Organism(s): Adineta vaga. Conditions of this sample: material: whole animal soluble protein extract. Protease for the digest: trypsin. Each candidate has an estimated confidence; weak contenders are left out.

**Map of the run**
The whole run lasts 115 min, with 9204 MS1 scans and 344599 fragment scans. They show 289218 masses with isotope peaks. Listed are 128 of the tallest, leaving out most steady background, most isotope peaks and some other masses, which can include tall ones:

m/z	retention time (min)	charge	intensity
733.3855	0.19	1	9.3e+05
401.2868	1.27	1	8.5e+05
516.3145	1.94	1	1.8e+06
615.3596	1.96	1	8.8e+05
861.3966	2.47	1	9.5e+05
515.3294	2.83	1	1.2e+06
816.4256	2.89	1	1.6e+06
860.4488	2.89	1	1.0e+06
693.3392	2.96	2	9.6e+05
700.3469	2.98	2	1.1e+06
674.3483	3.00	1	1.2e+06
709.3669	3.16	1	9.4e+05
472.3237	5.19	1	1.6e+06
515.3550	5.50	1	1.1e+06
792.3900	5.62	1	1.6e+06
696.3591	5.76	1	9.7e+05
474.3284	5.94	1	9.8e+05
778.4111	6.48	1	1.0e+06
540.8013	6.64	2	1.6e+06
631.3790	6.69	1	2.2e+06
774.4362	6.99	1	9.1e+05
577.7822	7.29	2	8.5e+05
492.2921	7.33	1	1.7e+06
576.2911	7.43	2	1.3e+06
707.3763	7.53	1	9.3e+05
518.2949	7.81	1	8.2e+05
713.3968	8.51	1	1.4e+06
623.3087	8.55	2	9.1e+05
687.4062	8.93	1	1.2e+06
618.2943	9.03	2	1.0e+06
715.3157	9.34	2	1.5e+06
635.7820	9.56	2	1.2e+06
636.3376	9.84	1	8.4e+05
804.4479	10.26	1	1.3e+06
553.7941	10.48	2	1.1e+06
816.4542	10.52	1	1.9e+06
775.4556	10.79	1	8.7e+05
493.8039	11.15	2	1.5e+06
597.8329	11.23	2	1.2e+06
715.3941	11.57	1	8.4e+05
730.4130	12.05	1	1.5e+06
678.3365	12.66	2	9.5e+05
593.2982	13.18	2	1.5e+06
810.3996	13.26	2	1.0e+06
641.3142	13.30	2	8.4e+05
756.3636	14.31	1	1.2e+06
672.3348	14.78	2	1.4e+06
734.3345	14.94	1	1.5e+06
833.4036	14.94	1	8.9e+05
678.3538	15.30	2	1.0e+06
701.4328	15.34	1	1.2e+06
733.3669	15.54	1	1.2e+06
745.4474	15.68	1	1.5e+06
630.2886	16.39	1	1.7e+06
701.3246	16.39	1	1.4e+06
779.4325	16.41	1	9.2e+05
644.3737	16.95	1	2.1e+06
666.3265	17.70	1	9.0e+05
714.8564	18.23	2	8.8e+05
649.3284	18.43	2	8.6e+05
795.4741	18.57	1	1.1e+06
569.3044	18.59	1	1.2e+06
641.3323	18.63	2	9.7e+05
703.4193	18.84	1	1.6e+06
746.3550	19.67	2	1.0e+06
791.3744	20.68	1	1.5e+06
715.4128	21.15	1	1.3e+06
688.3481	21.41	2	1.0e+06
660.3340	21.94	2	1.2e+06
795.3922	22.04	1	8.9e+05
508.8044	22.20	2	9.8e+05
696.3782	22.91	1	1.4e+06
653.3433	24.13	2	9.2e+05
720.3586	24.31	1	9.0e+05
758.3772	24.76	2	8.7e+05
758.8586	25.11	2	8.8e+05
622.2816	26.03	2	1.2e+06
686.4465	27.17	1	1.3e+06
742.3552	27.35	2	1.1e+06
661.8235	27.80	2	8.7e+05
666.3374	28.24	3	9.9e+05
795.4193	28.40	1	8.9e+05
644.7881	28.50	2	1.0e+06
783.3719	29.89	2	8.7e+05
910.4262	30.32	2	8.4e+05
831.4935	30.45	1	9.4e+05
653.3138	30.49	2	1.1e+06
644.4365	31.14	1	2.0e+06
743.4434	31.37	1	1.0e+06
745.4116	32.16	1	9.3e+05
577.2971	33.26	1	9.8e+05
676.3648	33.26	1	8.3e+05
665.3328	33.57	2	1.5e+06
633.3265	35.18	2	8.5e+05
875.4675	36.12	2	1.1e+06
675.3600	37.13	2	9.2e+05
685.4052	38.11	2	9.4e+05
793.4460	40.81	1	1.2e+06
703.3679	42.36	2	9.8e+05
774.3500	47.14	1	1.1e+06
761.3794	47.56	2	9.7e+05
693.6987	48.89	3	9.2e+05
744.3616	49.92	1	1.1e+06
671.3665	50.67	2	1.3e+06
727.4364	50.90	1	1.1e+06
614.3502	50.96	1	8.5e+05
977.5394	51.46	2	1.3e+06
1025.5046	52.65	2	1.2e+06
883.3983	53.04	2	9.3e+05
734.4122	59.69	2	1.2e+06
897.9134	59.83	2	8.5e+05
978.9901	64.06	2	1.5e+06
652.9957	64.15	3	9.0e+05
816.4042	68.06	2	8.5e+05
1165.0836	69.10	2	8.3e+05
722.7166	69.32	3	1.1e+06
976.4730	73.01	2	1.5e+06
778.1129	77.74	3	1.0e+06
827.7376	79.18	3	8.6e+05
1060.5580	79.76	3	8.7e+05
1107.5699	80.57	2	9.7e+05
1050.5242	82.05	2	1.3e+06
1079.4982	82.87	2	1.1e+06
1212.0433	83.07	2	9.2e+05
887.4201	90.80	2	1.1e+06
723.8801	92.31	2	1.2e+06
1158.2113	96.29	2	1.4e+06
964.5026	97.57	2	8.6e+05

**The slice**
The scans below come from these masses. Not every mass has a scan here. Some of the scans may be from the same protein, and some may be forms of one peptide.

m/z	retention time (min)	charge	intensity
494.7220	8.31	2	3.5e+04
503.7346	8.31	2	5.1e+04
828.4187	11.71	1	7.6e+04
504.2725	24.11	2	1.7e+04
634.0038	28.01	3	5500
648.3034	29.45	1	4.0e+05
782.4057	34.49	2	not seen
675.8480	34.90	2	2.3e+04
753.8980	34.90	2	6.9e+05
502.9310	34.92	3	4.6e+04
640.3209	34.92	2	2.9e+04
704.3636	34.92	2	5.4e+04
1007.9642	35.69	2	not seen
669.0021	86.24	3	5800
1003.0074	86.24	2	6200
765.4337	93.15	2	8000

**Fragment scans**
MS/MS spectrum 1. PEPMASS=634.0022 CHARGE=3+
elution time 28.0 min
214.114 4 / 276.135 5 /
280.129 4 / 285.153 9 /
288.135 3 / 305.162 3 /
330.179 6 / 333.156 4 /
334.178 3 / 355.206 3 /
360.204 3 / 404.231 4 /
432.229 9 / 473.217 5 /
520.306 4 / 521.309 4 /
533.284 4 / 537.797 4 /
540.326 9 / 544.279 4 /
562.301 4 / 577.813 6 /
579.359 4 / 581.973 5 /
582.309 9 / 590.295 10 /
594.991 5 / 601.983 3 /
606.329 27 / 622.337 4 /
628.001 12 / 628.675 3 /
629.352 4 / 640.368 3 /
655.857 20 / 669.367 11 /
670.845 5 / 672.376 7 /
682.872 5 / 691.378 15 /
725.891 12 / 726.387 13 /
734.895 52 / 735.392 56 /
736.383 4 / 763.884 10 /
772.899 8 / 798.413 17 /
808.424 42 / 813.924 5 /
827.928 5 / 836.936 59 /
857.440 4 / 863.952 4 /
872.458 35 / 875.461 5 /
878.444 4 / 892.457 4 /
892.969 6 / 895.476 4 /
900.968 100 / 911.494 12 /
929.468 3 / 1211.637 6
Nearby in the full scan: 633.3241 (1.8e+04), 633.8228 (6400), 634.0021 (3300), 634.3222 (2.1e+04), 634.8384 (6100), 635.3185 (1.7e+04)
Interpretation: VGAGFSAVGDKIEEK[+57.0215]AHK
Estimated probability: 0.85
Runners-up: none in contention
Labelled peaks: 355.21 [y3] | 540.33 [y4] | 669.37 [y5] | 798.41 [y6] | 911.49 [y7] | 520.31 [y8++] | 577.81 [y9++] | 1211.64 [y10] | 606.33 [y10++] | 655.86 [y11++] | 691.38 [y12++] | 734.90 [y13++] | 808.42 [y14++] | 836.94 [y15++] | 872.46 [y16++] | 581.97 [y16+++] | 900.97 [y17++] | 285.15 [b4] | 432.23 [b5] | 590.30 [b7] | 682.87 [y12-NH3++] | 725.89 [y13-H2O++] | 726.39 [y13-NH3++] | 827.93 [y15-H2O++] | 863.95 [y16-NH3++] | 892.46 [y17-NH3++] | 404.23 [a5] | 562.30 [a7] | 628.00 [precursor-H2O+++] | 276.14 [internal AGF] | 333.16 [internal GAGF] | 582.31 [y16+++ 13C] | 735.39 [y13++ 13C]

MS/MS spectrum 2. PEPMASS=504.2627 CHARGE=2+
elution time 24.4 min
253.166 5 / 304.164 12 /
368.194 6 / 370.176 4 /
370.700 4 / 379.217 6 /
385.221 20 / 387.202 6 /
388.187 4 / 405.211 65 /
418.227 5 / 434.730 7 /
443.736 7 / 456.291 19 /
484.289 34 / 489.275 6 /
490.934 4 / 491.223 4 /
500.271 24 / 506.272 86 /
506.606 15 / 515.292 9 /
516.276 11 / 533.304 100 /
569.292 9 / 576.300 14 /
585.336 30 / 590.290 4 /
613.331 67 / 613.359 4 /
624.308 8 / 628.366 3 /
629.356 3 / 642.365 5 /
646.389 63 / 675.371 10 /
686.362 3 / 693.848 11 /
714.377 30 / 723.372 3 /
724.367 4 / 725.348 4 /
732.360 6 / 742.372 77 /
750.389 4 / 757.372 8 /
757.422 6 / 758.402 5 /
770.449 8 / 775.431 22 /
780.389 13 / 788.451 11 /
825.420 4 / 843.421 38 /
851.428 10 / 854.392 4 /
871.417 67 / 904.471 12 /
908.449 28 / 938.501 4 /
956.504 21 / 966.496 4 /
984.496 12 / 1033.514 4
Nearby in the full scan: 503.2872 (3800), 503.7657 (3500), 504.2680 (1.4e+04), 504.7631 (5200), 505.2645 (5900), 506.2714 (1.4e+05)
Interpretation: VGAGFSAVGDK
Estimated probability: 0.90
Runners-up: none in contention
Labelled peaks: 418.23 [y4] | 489.28 [y5] | 576.30 [y6] | 723.37 [y7] | 780.39 [y8] | 851.43 [y9] | 908.45 [y10] | 590.29 [b7]

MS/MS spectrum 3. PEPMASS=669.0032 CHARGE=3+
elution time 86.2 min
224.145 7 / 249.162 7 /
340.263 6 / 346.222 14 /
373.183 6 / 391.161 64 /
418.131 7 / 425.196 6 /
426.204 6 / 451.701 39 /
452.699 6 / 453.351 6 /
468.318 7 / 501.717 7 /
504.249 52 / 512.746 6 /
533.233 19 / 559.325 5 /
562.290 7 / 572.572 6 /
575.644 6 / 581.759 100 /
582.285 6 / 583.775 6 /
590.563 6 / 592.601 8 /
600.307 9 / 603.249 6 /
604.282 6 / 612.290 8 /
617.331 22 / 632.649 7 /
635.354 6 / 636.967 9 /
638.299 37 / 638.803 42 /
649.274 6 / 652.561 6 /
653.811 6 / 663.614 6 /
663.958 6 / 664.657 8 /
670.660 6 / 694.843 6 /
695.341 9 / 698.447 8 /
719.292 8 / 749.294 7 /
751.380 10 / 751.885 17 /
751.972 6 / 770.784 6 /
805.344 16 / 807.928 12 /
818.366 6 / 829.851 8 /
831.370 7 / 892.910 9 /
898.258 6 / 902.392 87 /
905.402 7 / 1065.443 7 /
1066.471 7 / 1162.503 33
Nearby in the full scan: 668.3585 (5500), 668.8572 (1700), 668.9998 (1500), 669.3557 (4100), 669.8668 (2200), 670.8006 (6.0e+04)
Interpretation: DFQLLILPYPGC[+57.0215]EHFR
Estimated probability: 0.99
Runners-up: none in contention
Labelled peaks: 805.34 [y6] | 902.39 [y7] | 451.70 [y7++] | 1065.44 [y8] | 533.23 [y8++] | 1162.50 [y9] | 581.76 [y9++] | 638.30 [y10++] | 694.84 [y11++] | 751.38 [y12++] | 807.93 [y13++] | 391.16 [b3] | 504.25 [b4] | 617.33 [b5] | 600.31 [b5-NH3] | 468.32 [internal QLLI] | 638.80 [y10++ 13C] | 695.34 [y11++ 13C] | 751.89 [y12++ 13C]

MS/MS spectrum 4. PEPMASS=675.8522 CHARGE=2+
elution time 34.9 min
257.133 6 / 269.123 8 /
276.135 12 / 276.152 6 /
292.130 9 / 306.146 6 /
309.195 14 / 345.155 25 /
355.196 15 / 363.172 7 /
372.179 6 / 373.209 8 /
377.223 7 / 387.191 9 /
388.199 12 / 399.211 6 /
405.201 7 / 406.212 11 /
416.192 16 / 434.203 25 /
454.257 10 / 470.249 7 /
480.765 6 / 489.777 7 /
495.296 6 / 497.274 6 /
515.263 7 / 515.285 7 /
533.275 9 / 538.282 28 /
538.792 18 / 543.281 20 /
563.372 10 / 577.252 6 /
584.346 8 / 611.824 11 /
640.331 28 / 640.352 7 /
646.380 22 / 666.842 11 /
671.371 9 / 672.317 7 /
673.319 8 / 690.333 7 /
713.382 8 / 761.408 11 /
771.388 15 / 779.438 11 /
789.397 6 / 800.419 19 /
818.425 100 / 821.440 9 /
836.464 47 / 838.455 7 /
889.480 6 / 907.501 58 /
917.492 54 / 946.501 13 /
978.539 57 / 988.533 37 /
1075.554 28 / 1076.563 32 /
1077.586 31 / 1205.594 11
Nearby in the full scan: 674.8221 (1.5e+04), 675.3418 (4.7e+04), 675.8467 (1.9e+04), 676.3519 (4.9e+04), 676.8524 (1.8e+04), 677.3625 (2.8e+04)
Interpretation: AGFSAVGDKIEEK
Estimated probability: 0.99
Runners-up: none in contention
Labelled peaks: 276.15 [y2] | 405.20 [y3] | 646.38 [y5] | 761.41 [y6] | 818.43 [y7] | 917.49 [y8] | 988.53 [y9] | 611.82 [y11++] | 640.33 [y12++] | 276.14 [b3] | 363.17 [b4] | 434.20 [b5] | 533.28 [b6] | 946.50 [b10] | 1075.55 [b11] | 538.28 [b11++] | 387.19 [y3-H2O] | 800.42 [y7-H2O] | 1205.59 [y11-NH3] | 345.16 [b4-H2O] | 416.19 [b5-H2O] | 515.26 [b6-H2O] | 406.21 [a5] | 666.84 [precursor-H2O++] | 292.13 [internal GFS] | 306.15 [internal FSA] | 372.18 [internal IEE] | 1076.56 [b11 13C]

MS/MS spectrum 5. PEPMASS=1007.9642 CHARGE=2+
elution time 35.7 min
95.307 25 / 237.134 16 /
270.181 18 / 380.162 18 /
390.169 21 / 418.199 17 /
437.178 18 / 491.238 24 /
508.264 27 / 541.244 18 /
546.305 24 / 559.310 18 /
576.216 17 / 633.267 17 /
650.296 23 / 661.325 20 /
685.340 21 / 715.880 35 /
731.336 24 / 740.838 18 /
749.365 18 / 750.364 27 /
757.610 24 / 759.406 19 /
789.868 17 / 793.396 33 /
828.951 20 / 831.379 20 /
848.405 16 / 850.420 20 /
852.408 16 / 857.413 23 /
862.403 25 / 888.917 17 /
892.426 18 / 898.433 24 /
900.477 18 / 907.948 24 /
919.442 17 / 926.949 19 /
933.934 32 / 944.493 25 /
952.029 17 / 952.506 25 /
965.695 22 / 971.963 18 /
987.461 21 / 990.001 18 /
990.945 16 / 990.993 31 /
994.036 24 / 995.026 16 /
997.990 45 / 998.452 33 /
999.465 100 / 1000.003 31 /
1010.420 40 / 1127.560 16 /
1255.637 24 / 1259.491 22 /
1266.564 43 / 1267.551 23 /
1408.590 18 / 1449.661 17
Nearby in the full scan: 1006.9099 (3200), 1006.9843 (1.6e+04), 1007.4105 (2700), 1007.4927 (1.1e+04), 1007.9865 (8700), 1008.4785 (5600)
Interpretation: TMFGVNVTSSENSDKENR
Estimated probability: 0.99
Runners-up: none in contention
Labelled peaks: 418.20 [y3] | 546.31 [y4] | 661.33 [y5] | 862.40 [y7] | 1266.56 [y11] | 789.87 [y14++] | 380.16 [b3] | 437.18 [b4] | 650.30 [b6] | 749.37 [b7] | 850.42 [b8] | 1267.55 [b12] | 731.34 [y6-NH3] | 633.27 [b6-NH3] | 919.44 [b9-H2O] | 999.47 [precursor-NH3++]

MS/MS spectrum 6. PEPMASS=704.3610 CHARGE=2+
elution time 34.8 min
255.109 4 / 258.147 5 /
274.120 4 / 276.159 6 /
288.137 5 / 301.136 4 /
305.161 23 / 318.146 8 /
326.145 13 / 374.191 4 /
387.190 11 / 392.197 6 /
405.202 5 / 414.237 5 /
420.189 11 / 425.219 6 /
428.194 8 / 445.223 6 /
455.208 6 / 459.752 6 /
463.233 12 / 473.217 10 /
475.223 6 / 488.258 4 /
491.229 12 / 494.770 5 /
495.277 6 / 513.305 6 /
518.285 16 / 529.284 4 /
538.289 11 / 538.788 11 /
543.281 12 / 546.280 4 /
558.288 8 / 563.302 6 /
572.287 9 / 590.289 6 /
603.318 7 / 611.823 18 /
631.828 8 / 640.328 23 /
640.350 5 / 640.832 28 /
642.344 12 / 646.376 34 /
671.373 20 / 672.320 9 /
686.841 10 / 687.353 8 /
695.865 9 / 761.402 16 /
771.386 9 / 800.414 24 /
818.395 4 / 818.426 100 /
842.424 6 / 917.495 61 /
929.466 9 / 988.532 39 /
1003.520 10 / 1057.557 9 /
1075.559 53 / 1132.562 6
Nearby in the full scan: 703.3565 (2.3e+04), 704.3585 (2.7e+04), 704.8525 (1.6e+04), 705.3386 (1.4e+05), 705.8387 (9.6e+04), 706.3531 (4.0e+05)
Against scan 4, the neutral mass is about 57.02 Da heavier. Recurring here: that scan's y3, y5, y6, y7, y8, y9, y11++ and y12++. Moved by the same mass: that scan's b4 to 420.19 (b5 here), b5 to 491.23 (b6 here), b6 to 590.29 (b7 here), b10 to 1003.52 (b11 here), b11 to 1132.56 (b12 here).
Interpretation: GAGFSAVGDKIEEK
Estimated probability: 0.99
Runners-up: none in contention
Labelled peaks: 276.16 [y2] | 405.20 [y3] | 518.29 [y4] | 646.38 [y5] | 761.40 [y6] | 818.43 [y7] | 917.50 [y8] | 988.53 [y9] | 494.77 [y9++] | 1075.56 [y10] | 538.29 [y10++] | 611.82 [y11++] | 640.33 [y12++] | 420.19 [b5] | 491.23 [b6] | 590.29 [b7] | 1003.52 [b11] | 1132.56 [b12] | 258.15 [y2-H2O] | 387.19 [y3-H2O] | 800.41 [y7-H2O] | 1057.56 [y10-H2O] | 529.28 [y10-H2O++] | 603.32 [y11-NH3++] | 631.83 [y12-NH3++] | 473.22 [b6-H2O] | 572.29 [b7-H2O] | 463.23 [a6] | 414.24 [internal GDKI] | 495.28 [y9++ 13C] | 538.79 [y10++ 13C] | 640.83 [y12++ 13C]

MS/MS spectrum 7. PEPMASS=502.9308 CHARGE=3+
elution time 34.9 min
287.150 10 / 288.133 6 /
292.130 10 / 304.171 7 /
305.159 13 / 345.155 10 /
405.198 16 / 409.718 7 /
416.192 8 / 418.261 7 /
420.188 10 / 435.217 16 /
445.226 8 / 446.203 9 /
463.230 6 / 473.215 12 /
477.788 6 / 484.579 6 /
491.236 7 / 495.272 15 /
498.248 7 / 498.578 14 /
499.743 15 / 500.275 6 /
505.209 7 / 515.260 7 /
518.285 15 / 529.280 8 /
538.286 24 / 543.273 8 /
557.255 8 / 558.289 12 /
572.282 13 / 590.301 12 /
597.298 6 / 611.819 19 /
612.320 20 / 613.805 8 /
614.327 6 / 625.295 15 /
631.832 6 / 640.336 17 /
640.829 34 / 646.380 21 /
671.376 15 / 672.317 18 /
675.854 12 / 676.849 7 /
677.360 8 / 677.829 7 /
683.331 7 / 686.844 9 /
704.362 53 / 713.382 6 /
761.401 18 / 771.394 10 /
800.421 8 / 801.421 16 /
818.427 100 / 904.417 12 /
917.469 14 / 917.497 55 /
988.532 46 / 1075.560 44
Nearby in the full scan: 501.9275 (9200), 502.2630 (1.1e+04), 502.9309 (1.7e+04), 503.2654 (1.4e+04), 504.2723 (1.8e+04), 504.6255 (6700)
Compared with scan 6, this peptide measures about 99.06 Da heavier. The two peak together, so the shorter may have broken off the longer in the ion source. Shared peaks include scan 6's y6, y7, y8, y9, y10, y10++, y11++ and y12++. Moved by the same mass: scan 6's b6 to 590.30 (b7 here).
Interpretation: VGAGFSAVGDKIEEK
Estimated probability: 0.99
Runners-up: none in contention
Labelled peaks: 405.20 [y3] | 518.29 [y4] | 646.38 [y5] | 761.40 [y6] | 818.43 [y7] | 409.72 [y7++] | 917.50 [y8] | 988.53 [y9] | 1075.56 [y10] | 538.29 [y10++] | 611.82 [y11++] | 640.34 [y12++] | 675.85 [y13++] | 704.36 [y14++] | 590.30 [b7] | 500.28 [y4-H2O] | 800.42 [y7-H2O] | 529.28 [y10-H2O++] | 572.28 [b7-H2O] | 292.13 [internal GFS] | 612.32 [y11++ 13C]

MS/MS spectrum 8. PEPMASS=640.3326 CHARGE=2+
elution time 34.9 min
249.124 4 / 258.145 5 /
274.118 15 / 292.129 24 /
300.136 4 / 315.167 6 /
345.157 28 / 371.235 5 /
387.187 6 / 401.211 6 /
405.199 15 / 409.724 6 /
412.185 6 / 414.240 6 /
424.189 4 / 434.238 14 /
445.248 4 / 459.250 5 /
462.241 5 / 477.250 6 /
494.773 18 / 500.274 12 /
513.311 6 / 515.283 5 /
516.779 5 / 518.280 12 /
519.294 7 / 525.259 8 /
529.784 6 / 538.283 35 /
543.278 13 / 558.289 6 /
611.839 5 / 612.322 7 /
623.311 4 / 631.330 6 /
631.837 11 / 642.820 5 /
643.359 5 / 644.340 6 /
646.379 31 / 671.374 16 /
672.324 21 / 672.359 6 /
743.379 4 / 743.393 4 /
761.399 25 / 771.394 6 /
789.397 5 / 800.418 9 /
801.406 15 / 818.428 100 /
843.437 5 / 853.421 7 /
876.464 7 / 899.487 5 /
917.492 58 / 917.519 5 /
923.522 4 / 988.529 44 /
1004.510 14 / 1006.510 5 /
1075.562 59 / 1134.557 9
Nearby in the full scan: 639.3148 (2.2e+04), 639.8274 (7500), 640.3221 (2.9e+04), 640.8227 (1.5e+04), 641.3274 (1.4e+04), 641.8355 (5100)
Against scan 4, the neutral mass is about 71.04 Da lighter. Shared peaks include that scan's y3, y5, y6, y7, y8 and y9. Shifted by that mass: scan 4's b4 to 292.13 (b3 here), b6 to 462.24 (b5 here), b11 to 1004.51 (b10 here).
Interpretation: GFSAVGDKIEEK
Estimated probability: 0.99
Runners-up: none in contention
Labelled peaks: 405.20 [y3] | 518.28 [y4] | 646.38 [y5] | 761.40 [y6] | 818.43 [y7] | 409.72 [y7++] | 917.49 [y8] | 459.25 [y8++] | 988.53 [y9] | 494.77 [y9++] | 1075.56 [y10] | 538.28 [y10++] | 292.13 [b3] | 462.24 [b5] | 1004.51 [b10] | 258.15 [y2-H2O] | 387.19 [y3-H2O] | 500.27 [y4-H2O] | 743.39 [y6-H2O] | 800.42 [y7-H2O] | 801.41 [y7-NH3] | 401.21 [y7-NH3++] | 899.49 [y8-H2O] | 274.12 [b3-H2O] | 345.16 [b4-H2O] | 434.24 [a5] | 631.33 [precursor-H2O++] | 315.17 [internal SAVG]

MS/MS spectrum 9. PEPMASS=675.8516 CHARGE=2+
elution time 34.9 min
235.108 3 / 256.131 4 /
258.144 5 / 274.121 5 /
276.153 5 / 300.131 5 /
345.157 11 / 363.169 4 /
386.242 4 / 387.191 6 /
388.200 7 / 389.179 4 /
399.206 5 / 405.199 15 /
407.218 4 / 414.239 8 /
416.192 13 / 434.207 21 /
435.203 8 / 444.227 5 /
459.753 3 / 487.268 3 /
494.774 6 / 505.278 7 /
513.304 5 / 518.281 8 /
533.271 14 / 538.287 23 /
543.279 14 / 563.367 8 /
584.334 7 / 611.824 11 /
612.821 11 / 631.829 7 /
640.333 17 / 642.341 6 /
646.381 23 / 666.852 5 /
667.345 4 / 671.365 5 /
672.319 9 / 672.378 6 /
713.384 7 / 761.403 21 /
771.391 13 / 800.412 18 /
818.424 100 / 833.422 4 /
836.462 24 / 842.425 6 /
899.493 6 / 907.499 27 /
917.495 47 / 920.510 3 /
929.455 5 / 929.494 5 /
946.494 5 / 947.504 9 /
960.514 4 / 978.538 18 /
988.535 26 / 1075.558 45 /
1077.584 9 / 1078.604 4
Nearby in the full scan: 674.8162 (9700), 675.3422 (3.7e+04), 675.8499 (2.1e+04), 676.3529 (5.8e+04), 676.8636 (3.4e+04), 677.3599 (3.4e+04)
Same precursor as scan 4 and at about the same time. The peaks in common include scan 4's y3, y5, y6, y7, y8, y9, y11++ and y12++.
Interpretation: AGFSAVGDKIEEK
Estimated probability: 0.99
Runners-up: none in contention
Labelled peaks: 276.15 [y2] | 405.20 [y3] | 518.28 [y4] | 646.38 [y5] | 761.40 [y6] | 818.42 [y7] | 917.50 [y8] | 988.54 [y9] | 494.77 [y9++] | 538.29 [y10++] | 611.82 [y11++] | 640.33 [y12++] | 363.17 [b4] | 434.21 [b5] | 533.27 [b6] | 833.42 [b9] | 946.49 [b10] | 1075.56 [b11] | 258.14 [y2-H2O] | 387.19 [y3-H2O] | 800.41 [y7-H2O] | 899.49 [y8-H2O] | 631.83 [y12-NH3++] | 345.16 [b4-H2O] | 416.19 [b5-H2O] | 929.46 [b10-NH3] | 505.28 [a6] | 666.85 [precursor-H2O++] | 667.35 [precursor-NH3++] | 235.11 [internal FS] | 414.24 [internal GDKI]

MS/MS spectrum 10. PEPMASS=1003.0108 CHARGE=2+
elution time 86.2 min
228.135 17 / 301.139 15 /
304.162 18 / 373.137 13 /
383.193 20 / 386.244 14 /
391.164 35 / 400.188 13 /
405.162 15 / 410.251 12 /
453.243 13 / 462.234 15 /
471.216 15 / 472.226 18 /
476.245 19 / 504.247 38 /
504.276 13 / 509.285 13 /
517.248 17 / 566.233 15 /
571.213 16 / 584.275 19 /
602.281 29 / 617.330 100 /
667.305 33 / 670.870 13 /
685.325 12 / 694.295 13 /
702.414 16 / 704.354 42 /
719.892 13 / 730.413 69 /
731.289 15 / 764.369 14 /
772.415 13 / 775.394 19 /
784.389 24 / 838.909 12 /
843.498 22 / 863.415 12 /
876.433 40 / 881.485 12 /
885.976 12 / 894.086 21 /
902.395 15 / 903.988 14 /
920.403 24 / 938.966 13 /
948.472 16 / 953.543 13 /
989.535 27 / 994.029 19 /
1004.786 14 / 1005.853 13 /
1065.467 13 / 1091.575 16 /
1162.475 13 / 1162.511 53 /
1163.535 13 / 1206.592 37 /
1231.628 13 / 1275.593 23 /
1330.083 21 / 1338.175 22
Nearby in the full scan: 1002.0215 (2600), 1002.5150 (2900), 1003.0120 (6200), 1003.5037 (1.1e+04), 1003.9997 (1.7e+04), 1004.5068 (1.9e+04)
The same neutral mass as scan 3, at another charge and at about the same time. Shared peaks include that scan's b3, b4, b5, y7, y8 and y9.
Interpretation: DFQLLILPYPGC[+57.0215]EHFR
Estimated probability: 0.90
Runners-up: none in contention
Labelled peaks: 902.40 [y7] | 1065.47 [y8] | 1162.51 [y9] | 1275.59 [y10] | 391.16 [b3] | 504.25 [b4] | 617.33 [b5] | 730.41 [b6] | 843.50 [b7] | 731.29 [y5-NH3] | 702.41 [a6]

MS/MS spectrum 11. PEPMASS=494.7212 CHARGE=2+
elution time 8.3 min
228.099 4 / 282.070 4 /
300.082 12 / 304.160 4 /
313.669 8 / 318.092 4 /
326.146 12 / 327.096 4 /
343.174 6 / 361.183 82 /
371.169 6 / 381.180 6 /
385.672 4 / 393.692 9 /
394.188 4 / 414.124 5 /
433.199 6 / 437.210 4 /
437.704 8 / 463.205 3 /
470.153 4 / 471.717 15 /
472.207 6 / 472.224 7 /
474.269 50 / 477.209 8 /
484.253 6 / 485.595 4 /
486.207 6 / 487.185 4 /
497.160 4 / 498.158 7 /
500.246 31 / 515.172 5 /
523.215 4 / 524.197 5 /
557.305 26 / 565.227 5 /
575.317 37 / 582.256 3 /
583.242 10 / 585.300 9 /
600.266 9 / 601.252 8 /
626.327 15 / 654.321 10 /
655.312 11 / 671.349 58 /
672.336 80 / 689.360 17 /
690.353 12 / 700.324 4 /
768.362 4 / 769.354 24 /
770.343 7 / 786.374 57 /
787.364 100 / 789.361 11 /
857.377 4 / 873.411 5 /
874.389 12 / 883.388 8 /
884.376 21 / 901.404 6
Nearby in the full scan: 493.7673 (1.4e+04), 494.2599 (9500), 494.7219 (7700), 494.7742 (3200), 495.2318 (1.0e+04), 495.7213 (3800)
Interpretation: DSDNT[-18.0106]IGER
Estimated probability: 0.50
Runners-up: DSD[-18.0106]NTIGER - 0.35
Labelled peaks, assuming the first: 304.16 [y2] | 361.18 [y3] | 474.27 [y4] | 557.31 [y5] | 671.35 [y6] | 786.37 [y7] | 393.69 [y7++] | 873.41 [y8] | 437.21 [y8++] | 318.09 [b3] | 515.17 [b5] | 343.17 [y3-H2O] | 654.32 [y6-NH3] | 768.36 [y7-H2O] | 769.35 [y7-NH3] | 300.08 [b3-H2O] | 414.12 [b4-H2O] | 497.16 [b5-H2O] | 486.21 [precursor-NH3++]

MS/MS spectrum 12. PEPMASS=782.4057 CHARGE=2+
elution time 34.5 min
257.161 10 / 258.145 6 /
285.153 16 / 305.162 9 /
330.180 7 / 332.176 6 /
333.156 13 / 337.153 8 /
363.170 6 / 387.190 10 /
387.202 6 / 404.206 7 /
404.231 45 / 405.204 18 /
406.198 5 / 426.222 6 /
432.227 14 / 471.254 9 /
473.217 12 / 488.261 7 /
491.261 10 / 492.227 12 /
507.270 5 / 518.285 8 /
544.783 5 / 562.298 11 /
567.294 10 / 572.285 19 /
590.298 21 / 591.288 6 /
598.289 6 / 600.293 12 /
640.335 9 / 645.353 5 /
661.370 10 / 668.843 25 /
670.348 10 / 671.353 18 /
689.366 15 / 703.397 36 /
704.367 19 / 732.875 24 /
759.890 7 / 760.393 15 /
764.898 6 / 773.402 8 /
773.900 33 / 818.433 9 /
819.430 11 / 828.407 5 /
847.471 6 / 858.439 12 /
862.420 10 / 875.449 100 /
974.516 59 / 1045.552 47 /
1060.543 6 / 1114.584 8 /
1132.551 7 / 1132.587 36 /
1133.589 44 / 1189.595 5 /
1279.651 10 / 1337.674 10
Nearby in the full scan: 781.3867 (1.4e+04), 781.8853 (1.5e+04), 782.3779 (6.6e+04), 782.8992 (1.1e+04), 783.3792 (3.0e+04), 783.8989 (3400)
Relative to scan 7, this peptide measures about 57.03 Da heavier. Shared peaks include that scan's b7, y3 and y4. Shifted by that mass: that scan's y5 to 703.40, y6 to 818.43, y7 to 875.45, y8 to 974.52, y9 to 1045.55.
Interpretation: VGAGFSAVGDK[+57.0215]IEEK
Estimated probability: 0.90
Runners-up: none in contention
Labelled peaks: 405.20 [y3] | 518.29 [y4] | 703.40 [y5] | 818.43 [y6] | 875.45 [y7] | 974.52 [y8] | 1045.55 [y9] | 1132.59 [y10] | 1279.65 [y11] | 640.34 [y11++] | 668.84 [y12++] | 704.37 [y13++] | 732.88 [y14++] | 285.15 [b4] | 432.23 [b5] | 590.30 [b7] | 689.37 [b8] | 258.15 [y2-H2O] | 387.19 [y3-H2O] | 858.44 [y7-NH3] | 1114.58 [y10-H2O] | 572.29 [b7-H2O] | 671.35 [b8-H2O] | 257.16 [a4] | 404.23 [a5] | 562.30 [a7] | 661.37 [a8] | 773.40 [precursor-H2O++] | 773.90 [precursor-NH3++] | 333.16 [internal GAGF] | 363.17 [internal AGFS] | 1133.59 [y10 13C]

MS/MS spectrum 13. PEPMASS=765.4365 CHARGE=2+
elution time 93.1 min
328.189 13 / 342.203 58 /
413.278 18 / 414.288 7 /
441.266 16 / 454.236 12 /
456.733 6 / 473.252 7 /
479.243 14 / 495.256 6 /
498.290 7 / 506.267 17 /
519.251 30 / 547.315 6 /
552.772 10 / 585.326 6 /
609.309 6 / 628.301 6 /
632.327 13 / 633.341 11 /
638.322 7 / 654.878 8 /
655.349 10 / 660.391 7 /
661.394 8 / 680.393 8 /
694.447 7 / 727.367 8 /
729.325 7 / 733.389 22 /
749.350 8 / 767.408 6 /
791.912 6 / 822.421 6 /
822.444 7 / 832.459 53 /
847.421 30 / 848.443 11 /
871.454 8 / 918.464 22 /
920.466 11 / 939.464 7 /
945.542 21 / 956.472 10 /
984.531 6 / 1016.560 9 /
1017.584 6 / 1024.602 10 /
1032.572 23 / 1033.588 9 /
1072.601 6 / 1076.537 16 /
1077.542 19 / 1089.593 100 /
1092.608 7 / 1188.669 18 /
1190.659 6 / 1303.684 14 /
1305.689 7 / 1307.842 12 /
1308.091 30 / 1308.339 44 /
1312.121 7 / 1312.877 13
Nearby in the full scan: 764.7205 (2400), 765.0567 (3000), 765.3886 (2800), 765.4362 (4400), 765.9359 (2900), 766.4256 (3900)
Interpretation: ILDVGSIVNLMVEK
Estimated probability: 0.99
Runners-up: none in contention
Labelled peaks: 506.27 [y4] | 733.39 [y6] | 832.46 [y7] | 945.54 [y8] | 1032.57 [y9] | 1089.59 [y10] | 1188.67 [y11] | 1303.68 [y12] | 342.20 [b3] | 441.27 [b4] | 498.29 [b5] | 585.33 [b6] | 1024.60 [b10] | 680.39 [b7-H2O] | 413.28 [a4]
Apparently also in the isolation window: QVLEDAAQTFLSAANTITNER, charge 3, m/z 764.72; its peaks: 519.25 [y4] | 847.42 [y7] | 918.46 [y8] | 956.47 [b9] | 1076.54 [y10]

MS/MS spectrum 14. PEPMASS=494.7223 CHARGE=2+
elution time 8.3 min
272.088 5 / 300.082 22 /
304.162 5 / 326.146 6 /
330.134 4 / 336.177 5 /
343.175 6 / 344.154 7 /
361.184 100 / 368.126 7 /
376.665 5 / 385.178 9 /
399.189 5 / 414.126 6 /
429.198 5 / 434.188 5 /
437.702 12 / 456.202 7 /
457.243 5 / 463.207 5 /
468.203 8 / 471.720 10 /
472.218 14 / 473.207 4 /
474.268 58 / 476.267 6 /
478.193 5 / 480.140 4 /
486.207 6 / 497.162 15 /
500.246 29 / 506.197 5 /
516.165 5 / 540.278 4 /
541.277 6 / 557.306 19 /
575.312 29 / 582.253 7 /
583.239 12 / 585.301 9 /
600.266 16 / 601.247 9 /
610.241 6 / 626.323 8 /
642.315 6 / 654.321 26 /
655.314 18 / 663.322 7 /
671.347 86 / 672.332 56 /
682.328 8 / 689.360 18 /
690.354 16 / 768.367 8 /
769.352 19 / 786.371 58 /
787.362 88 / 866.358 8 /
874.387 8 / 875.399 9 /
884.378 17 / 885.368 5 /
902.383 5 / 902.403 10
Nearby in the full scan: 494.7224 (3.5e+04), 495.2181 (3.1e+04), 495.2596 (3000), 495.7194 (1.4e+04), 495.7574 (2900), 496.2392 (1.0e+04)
Interpretation: DSDNT[-18.0106]IGER
Estimated probability: 0.85
Runners-up: none in contention
Labelled peaks: 304.16 [y2] | 361.18 [y3] | 474.27 [y4] | 557.31 [y5] | 671.35 [y6] | 336.18 [y6++] | 786.37 [y7] | 343.18 [y3-H2O] | 344.15 [y3-NH3] | 457.24 [y4-NH3] | 540.28 [y5-NH3] | 654.32 [y6-NH3] | 768.37 [y7-H2O] | 769.35 [y7-NH3] | 385.18 [y7-NH3++] | 300.08 [b3-H2O] | 414.13 [b4-H2O] | 497.16 [b5-H2O] | 610.24 [b6-H2O] | 486.21 [precursor-NH3++]

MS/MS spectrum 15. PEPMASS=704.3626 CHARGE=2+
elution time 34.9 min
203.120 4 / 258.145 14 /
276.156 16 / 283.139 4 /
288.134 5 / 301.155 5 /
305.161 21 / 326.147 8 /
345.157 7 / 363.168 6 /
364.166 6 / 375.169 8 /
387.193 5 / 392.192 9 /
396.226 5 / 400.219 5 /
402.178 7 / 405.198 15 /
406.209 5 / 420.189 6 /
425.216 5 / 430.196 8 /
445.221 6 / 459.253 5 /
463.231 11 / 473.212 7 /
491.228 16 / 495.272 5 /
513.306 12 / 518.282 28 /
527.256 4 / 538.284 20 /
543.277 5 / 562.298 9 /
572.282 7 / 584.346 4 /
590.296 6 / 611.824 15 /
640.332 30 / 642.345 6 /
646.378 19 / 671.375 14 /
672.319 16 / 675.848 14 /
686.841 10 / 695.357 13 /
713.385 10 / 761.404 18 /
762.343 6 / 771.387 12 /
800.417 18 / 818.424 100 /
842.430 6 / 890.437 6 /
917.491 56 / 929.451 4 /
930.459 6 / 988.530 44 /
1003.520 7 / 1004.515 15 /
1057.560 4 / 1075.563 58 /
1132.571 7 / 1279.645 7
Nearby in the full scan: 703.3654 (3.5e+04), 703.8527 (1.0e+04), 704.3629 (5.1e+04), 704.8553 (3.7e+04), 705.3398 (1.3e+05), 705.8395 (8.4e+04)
The same precursor as scan 6 and at about the same time. Recurring here: that scan's y6, y7, y8, y9, y10, y10++, y11++ and y12++.
Interpretation: GAGFSAVGDKIEEK
Estimated probability: 0.99
Runners-up: none in contention
Labelled peaks: 276.16 [y2] | 405.20 [y3] | 518.28 [y4] | 646.38 [y5] | 761.40 [y6] | 818.42 [y7] | 917.49 [y8] | 459.25 [y8++] | 988.53 [y9] | 1075.56 [y10] | 538.28 [y10++] | 611.82 [y11++] | 1279.65 [y12] | 640.33 [y12++] | 675.85 [y13++] | 420.19 [b5] | 491.23 [b6] | 590.30 [b7] | 762.34 [b9] | 890.44 [b10] | 1003.52 [b11] | 1132.57 [b12] | 258.15 [y2-H2O] | 387.19 [y3-H2O] | 800.42 [y7-H2O] | 1057.56 [y10-H2O] | 402.18 [b5-H2O] | 473.21 [b6-H2O] | 572.28 [b7-H2O] | 392.19 [a5] | 463.23 [a6] | 562.30 [a7] | 695.36 [precursor-H2O++] | 363.17 [internal AGFS] | 400.22 [internal VGDK]

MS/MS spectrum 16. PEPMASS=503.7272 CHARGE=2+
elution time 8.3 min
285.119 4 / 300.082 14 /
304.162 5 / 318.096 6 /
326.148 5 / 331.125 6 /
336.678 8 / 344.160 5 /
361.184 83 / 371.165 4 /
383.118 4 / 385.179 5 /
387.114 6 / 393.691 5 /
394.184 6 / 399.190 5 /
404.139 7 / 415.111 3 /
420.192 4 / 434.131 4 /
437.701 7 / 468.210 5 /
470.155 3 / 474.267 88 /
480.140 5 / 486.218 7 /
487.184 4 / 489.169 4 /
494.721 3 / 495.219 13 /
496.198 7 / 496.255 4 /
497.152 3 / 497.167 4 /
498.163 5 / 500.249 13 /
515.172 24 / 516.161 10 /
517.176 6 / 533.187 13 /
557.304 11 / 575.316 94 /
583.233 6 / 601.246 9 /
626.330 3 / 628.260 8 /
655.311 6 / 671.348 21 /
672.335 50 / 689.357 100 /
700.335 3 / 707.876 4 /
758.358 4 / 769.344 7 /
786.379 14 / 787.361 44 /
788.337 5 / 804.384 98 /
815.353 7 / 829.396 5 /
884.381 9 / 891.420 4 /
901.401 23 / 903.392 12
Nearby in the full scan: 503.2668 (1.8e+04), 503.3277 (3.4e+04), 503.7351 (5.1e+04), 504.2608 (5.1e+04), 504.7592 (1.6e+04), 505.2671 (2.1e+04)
Against scan 14, the neutral mass is about 18.01 Da heavier. The peaks in common include that scan's y2, y3 and y4. Moved by the same mass: that scan's y5 to 575.32, y6 to 689.36, y7 to 804.38.
Interpretation: DSDNTIGER
Estimated probability: 0.99
Runners-up: none in contention
Labelled peaks: 304.16 [y2] | 361.18 [y3] | 474.27 [y4] | 575.32 [y5] | 689.36 [y6] | 804.38 [y7] | 891.42 [y8] | 318.10 [b3] | 533.19 [b5] | 344.16 [y3-NH3] | 557.30 [y5-H2O] | 671.35 [y6-H2O] | 672.34 [y6-NH3] | 786.38 [y7-H2O] | 787.36 [y7-NH3] | 393.69 [y7-H2O++] | 394.18 [y7-NH3++] | 437.70 [y8-NH3++] | 300.08 [b3-H2O] | 415.11 [b4-NH3] | 515.17 [b5-H2O] | 516.16 [b5-NH3] | 628.26 [b6-H2O] | 494.72 [precursor-H2O++] | 495.22 [precursor-NH3++] | 331.13 [internal DNT]

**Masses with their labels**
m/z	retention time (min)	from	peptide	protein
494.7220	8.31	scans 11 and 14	DSDNT[-18.0106]IGER	a variant or close relative of Uncharacterized protein (A0A814W6T3)
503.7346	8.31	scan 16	DSDNTIGER	a variant or close relative of Uncharacterized protein (A0A814W6T3)
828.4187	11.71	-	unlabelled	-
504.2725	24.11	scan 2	VGAGFSAVGDK	Uncharacterized protein (A0A814W6T3)
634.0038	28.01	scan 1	VGAGFSAVGDKIEEK[+57.0215]AHK	Uncharacterized protein (A0A814W6T3)
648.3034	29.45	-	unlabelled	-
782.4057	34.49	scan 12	VGAGFSAVGDK[+57.0215]IEEK	Uncharacterized protein (A0A814W6T3)
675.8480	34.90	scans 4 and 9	AGFSAVGDKIEEK	Uncharacterized protein (A0A814W6T3)
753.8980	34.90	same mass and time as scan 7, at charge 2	VGAGFSAVGDKIEEK	Uncharacterized protein (A0A814W6T3)
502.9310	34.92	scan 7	VGAGFSAVGDKIEEK	Uncharacterized protein (A0A814W6T3)
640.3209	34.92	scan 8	GFSAVGDKIEEK	Uncharacterized protein (A0A814W6T3)
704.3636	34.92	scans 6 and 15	GAGFSAVGDKIEEK	Uncharacterized protein (A0A814W6T3)
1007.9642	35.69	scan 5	TMFGVNVTSSENSDKENR	Myotubularin phosphatase domain-containing protein (A0A813TS26)
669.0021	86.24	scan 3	DFQLLILPYPGC[+57.0215]EHFR	Myotubularin phosphatase domain-containing protein (A0A813TS26)
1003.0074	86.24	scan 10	DFQLLILPYPGC[+57.0215]EHFR	Myotubularin phosphatase domain-containing protein (A0A813TS26)
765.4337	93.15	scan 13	ILDVGSIVNLMVEK	Myotubularin phosphatase domain-containing protein (A0A813TS26)

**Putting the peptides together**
- Scans 1, 2, 4, 6, 7, 8, 9, 11, 12, 14, 15 and 16: 7 peptides of Uncharacterized protein (BJG266_LOCUS12450, A0A814W6T3, Adineta steineri) or of its close relatives.
- Scans 3, 5, 10 and 13: 3 peptides of Myotubularin phosphatase domain-containing protein (EDS130_LOCUS5627, A0A813TS26, Adineta ricciae). These scans cover residues 212-225, 228-245 and 248-263 of its 561 residues.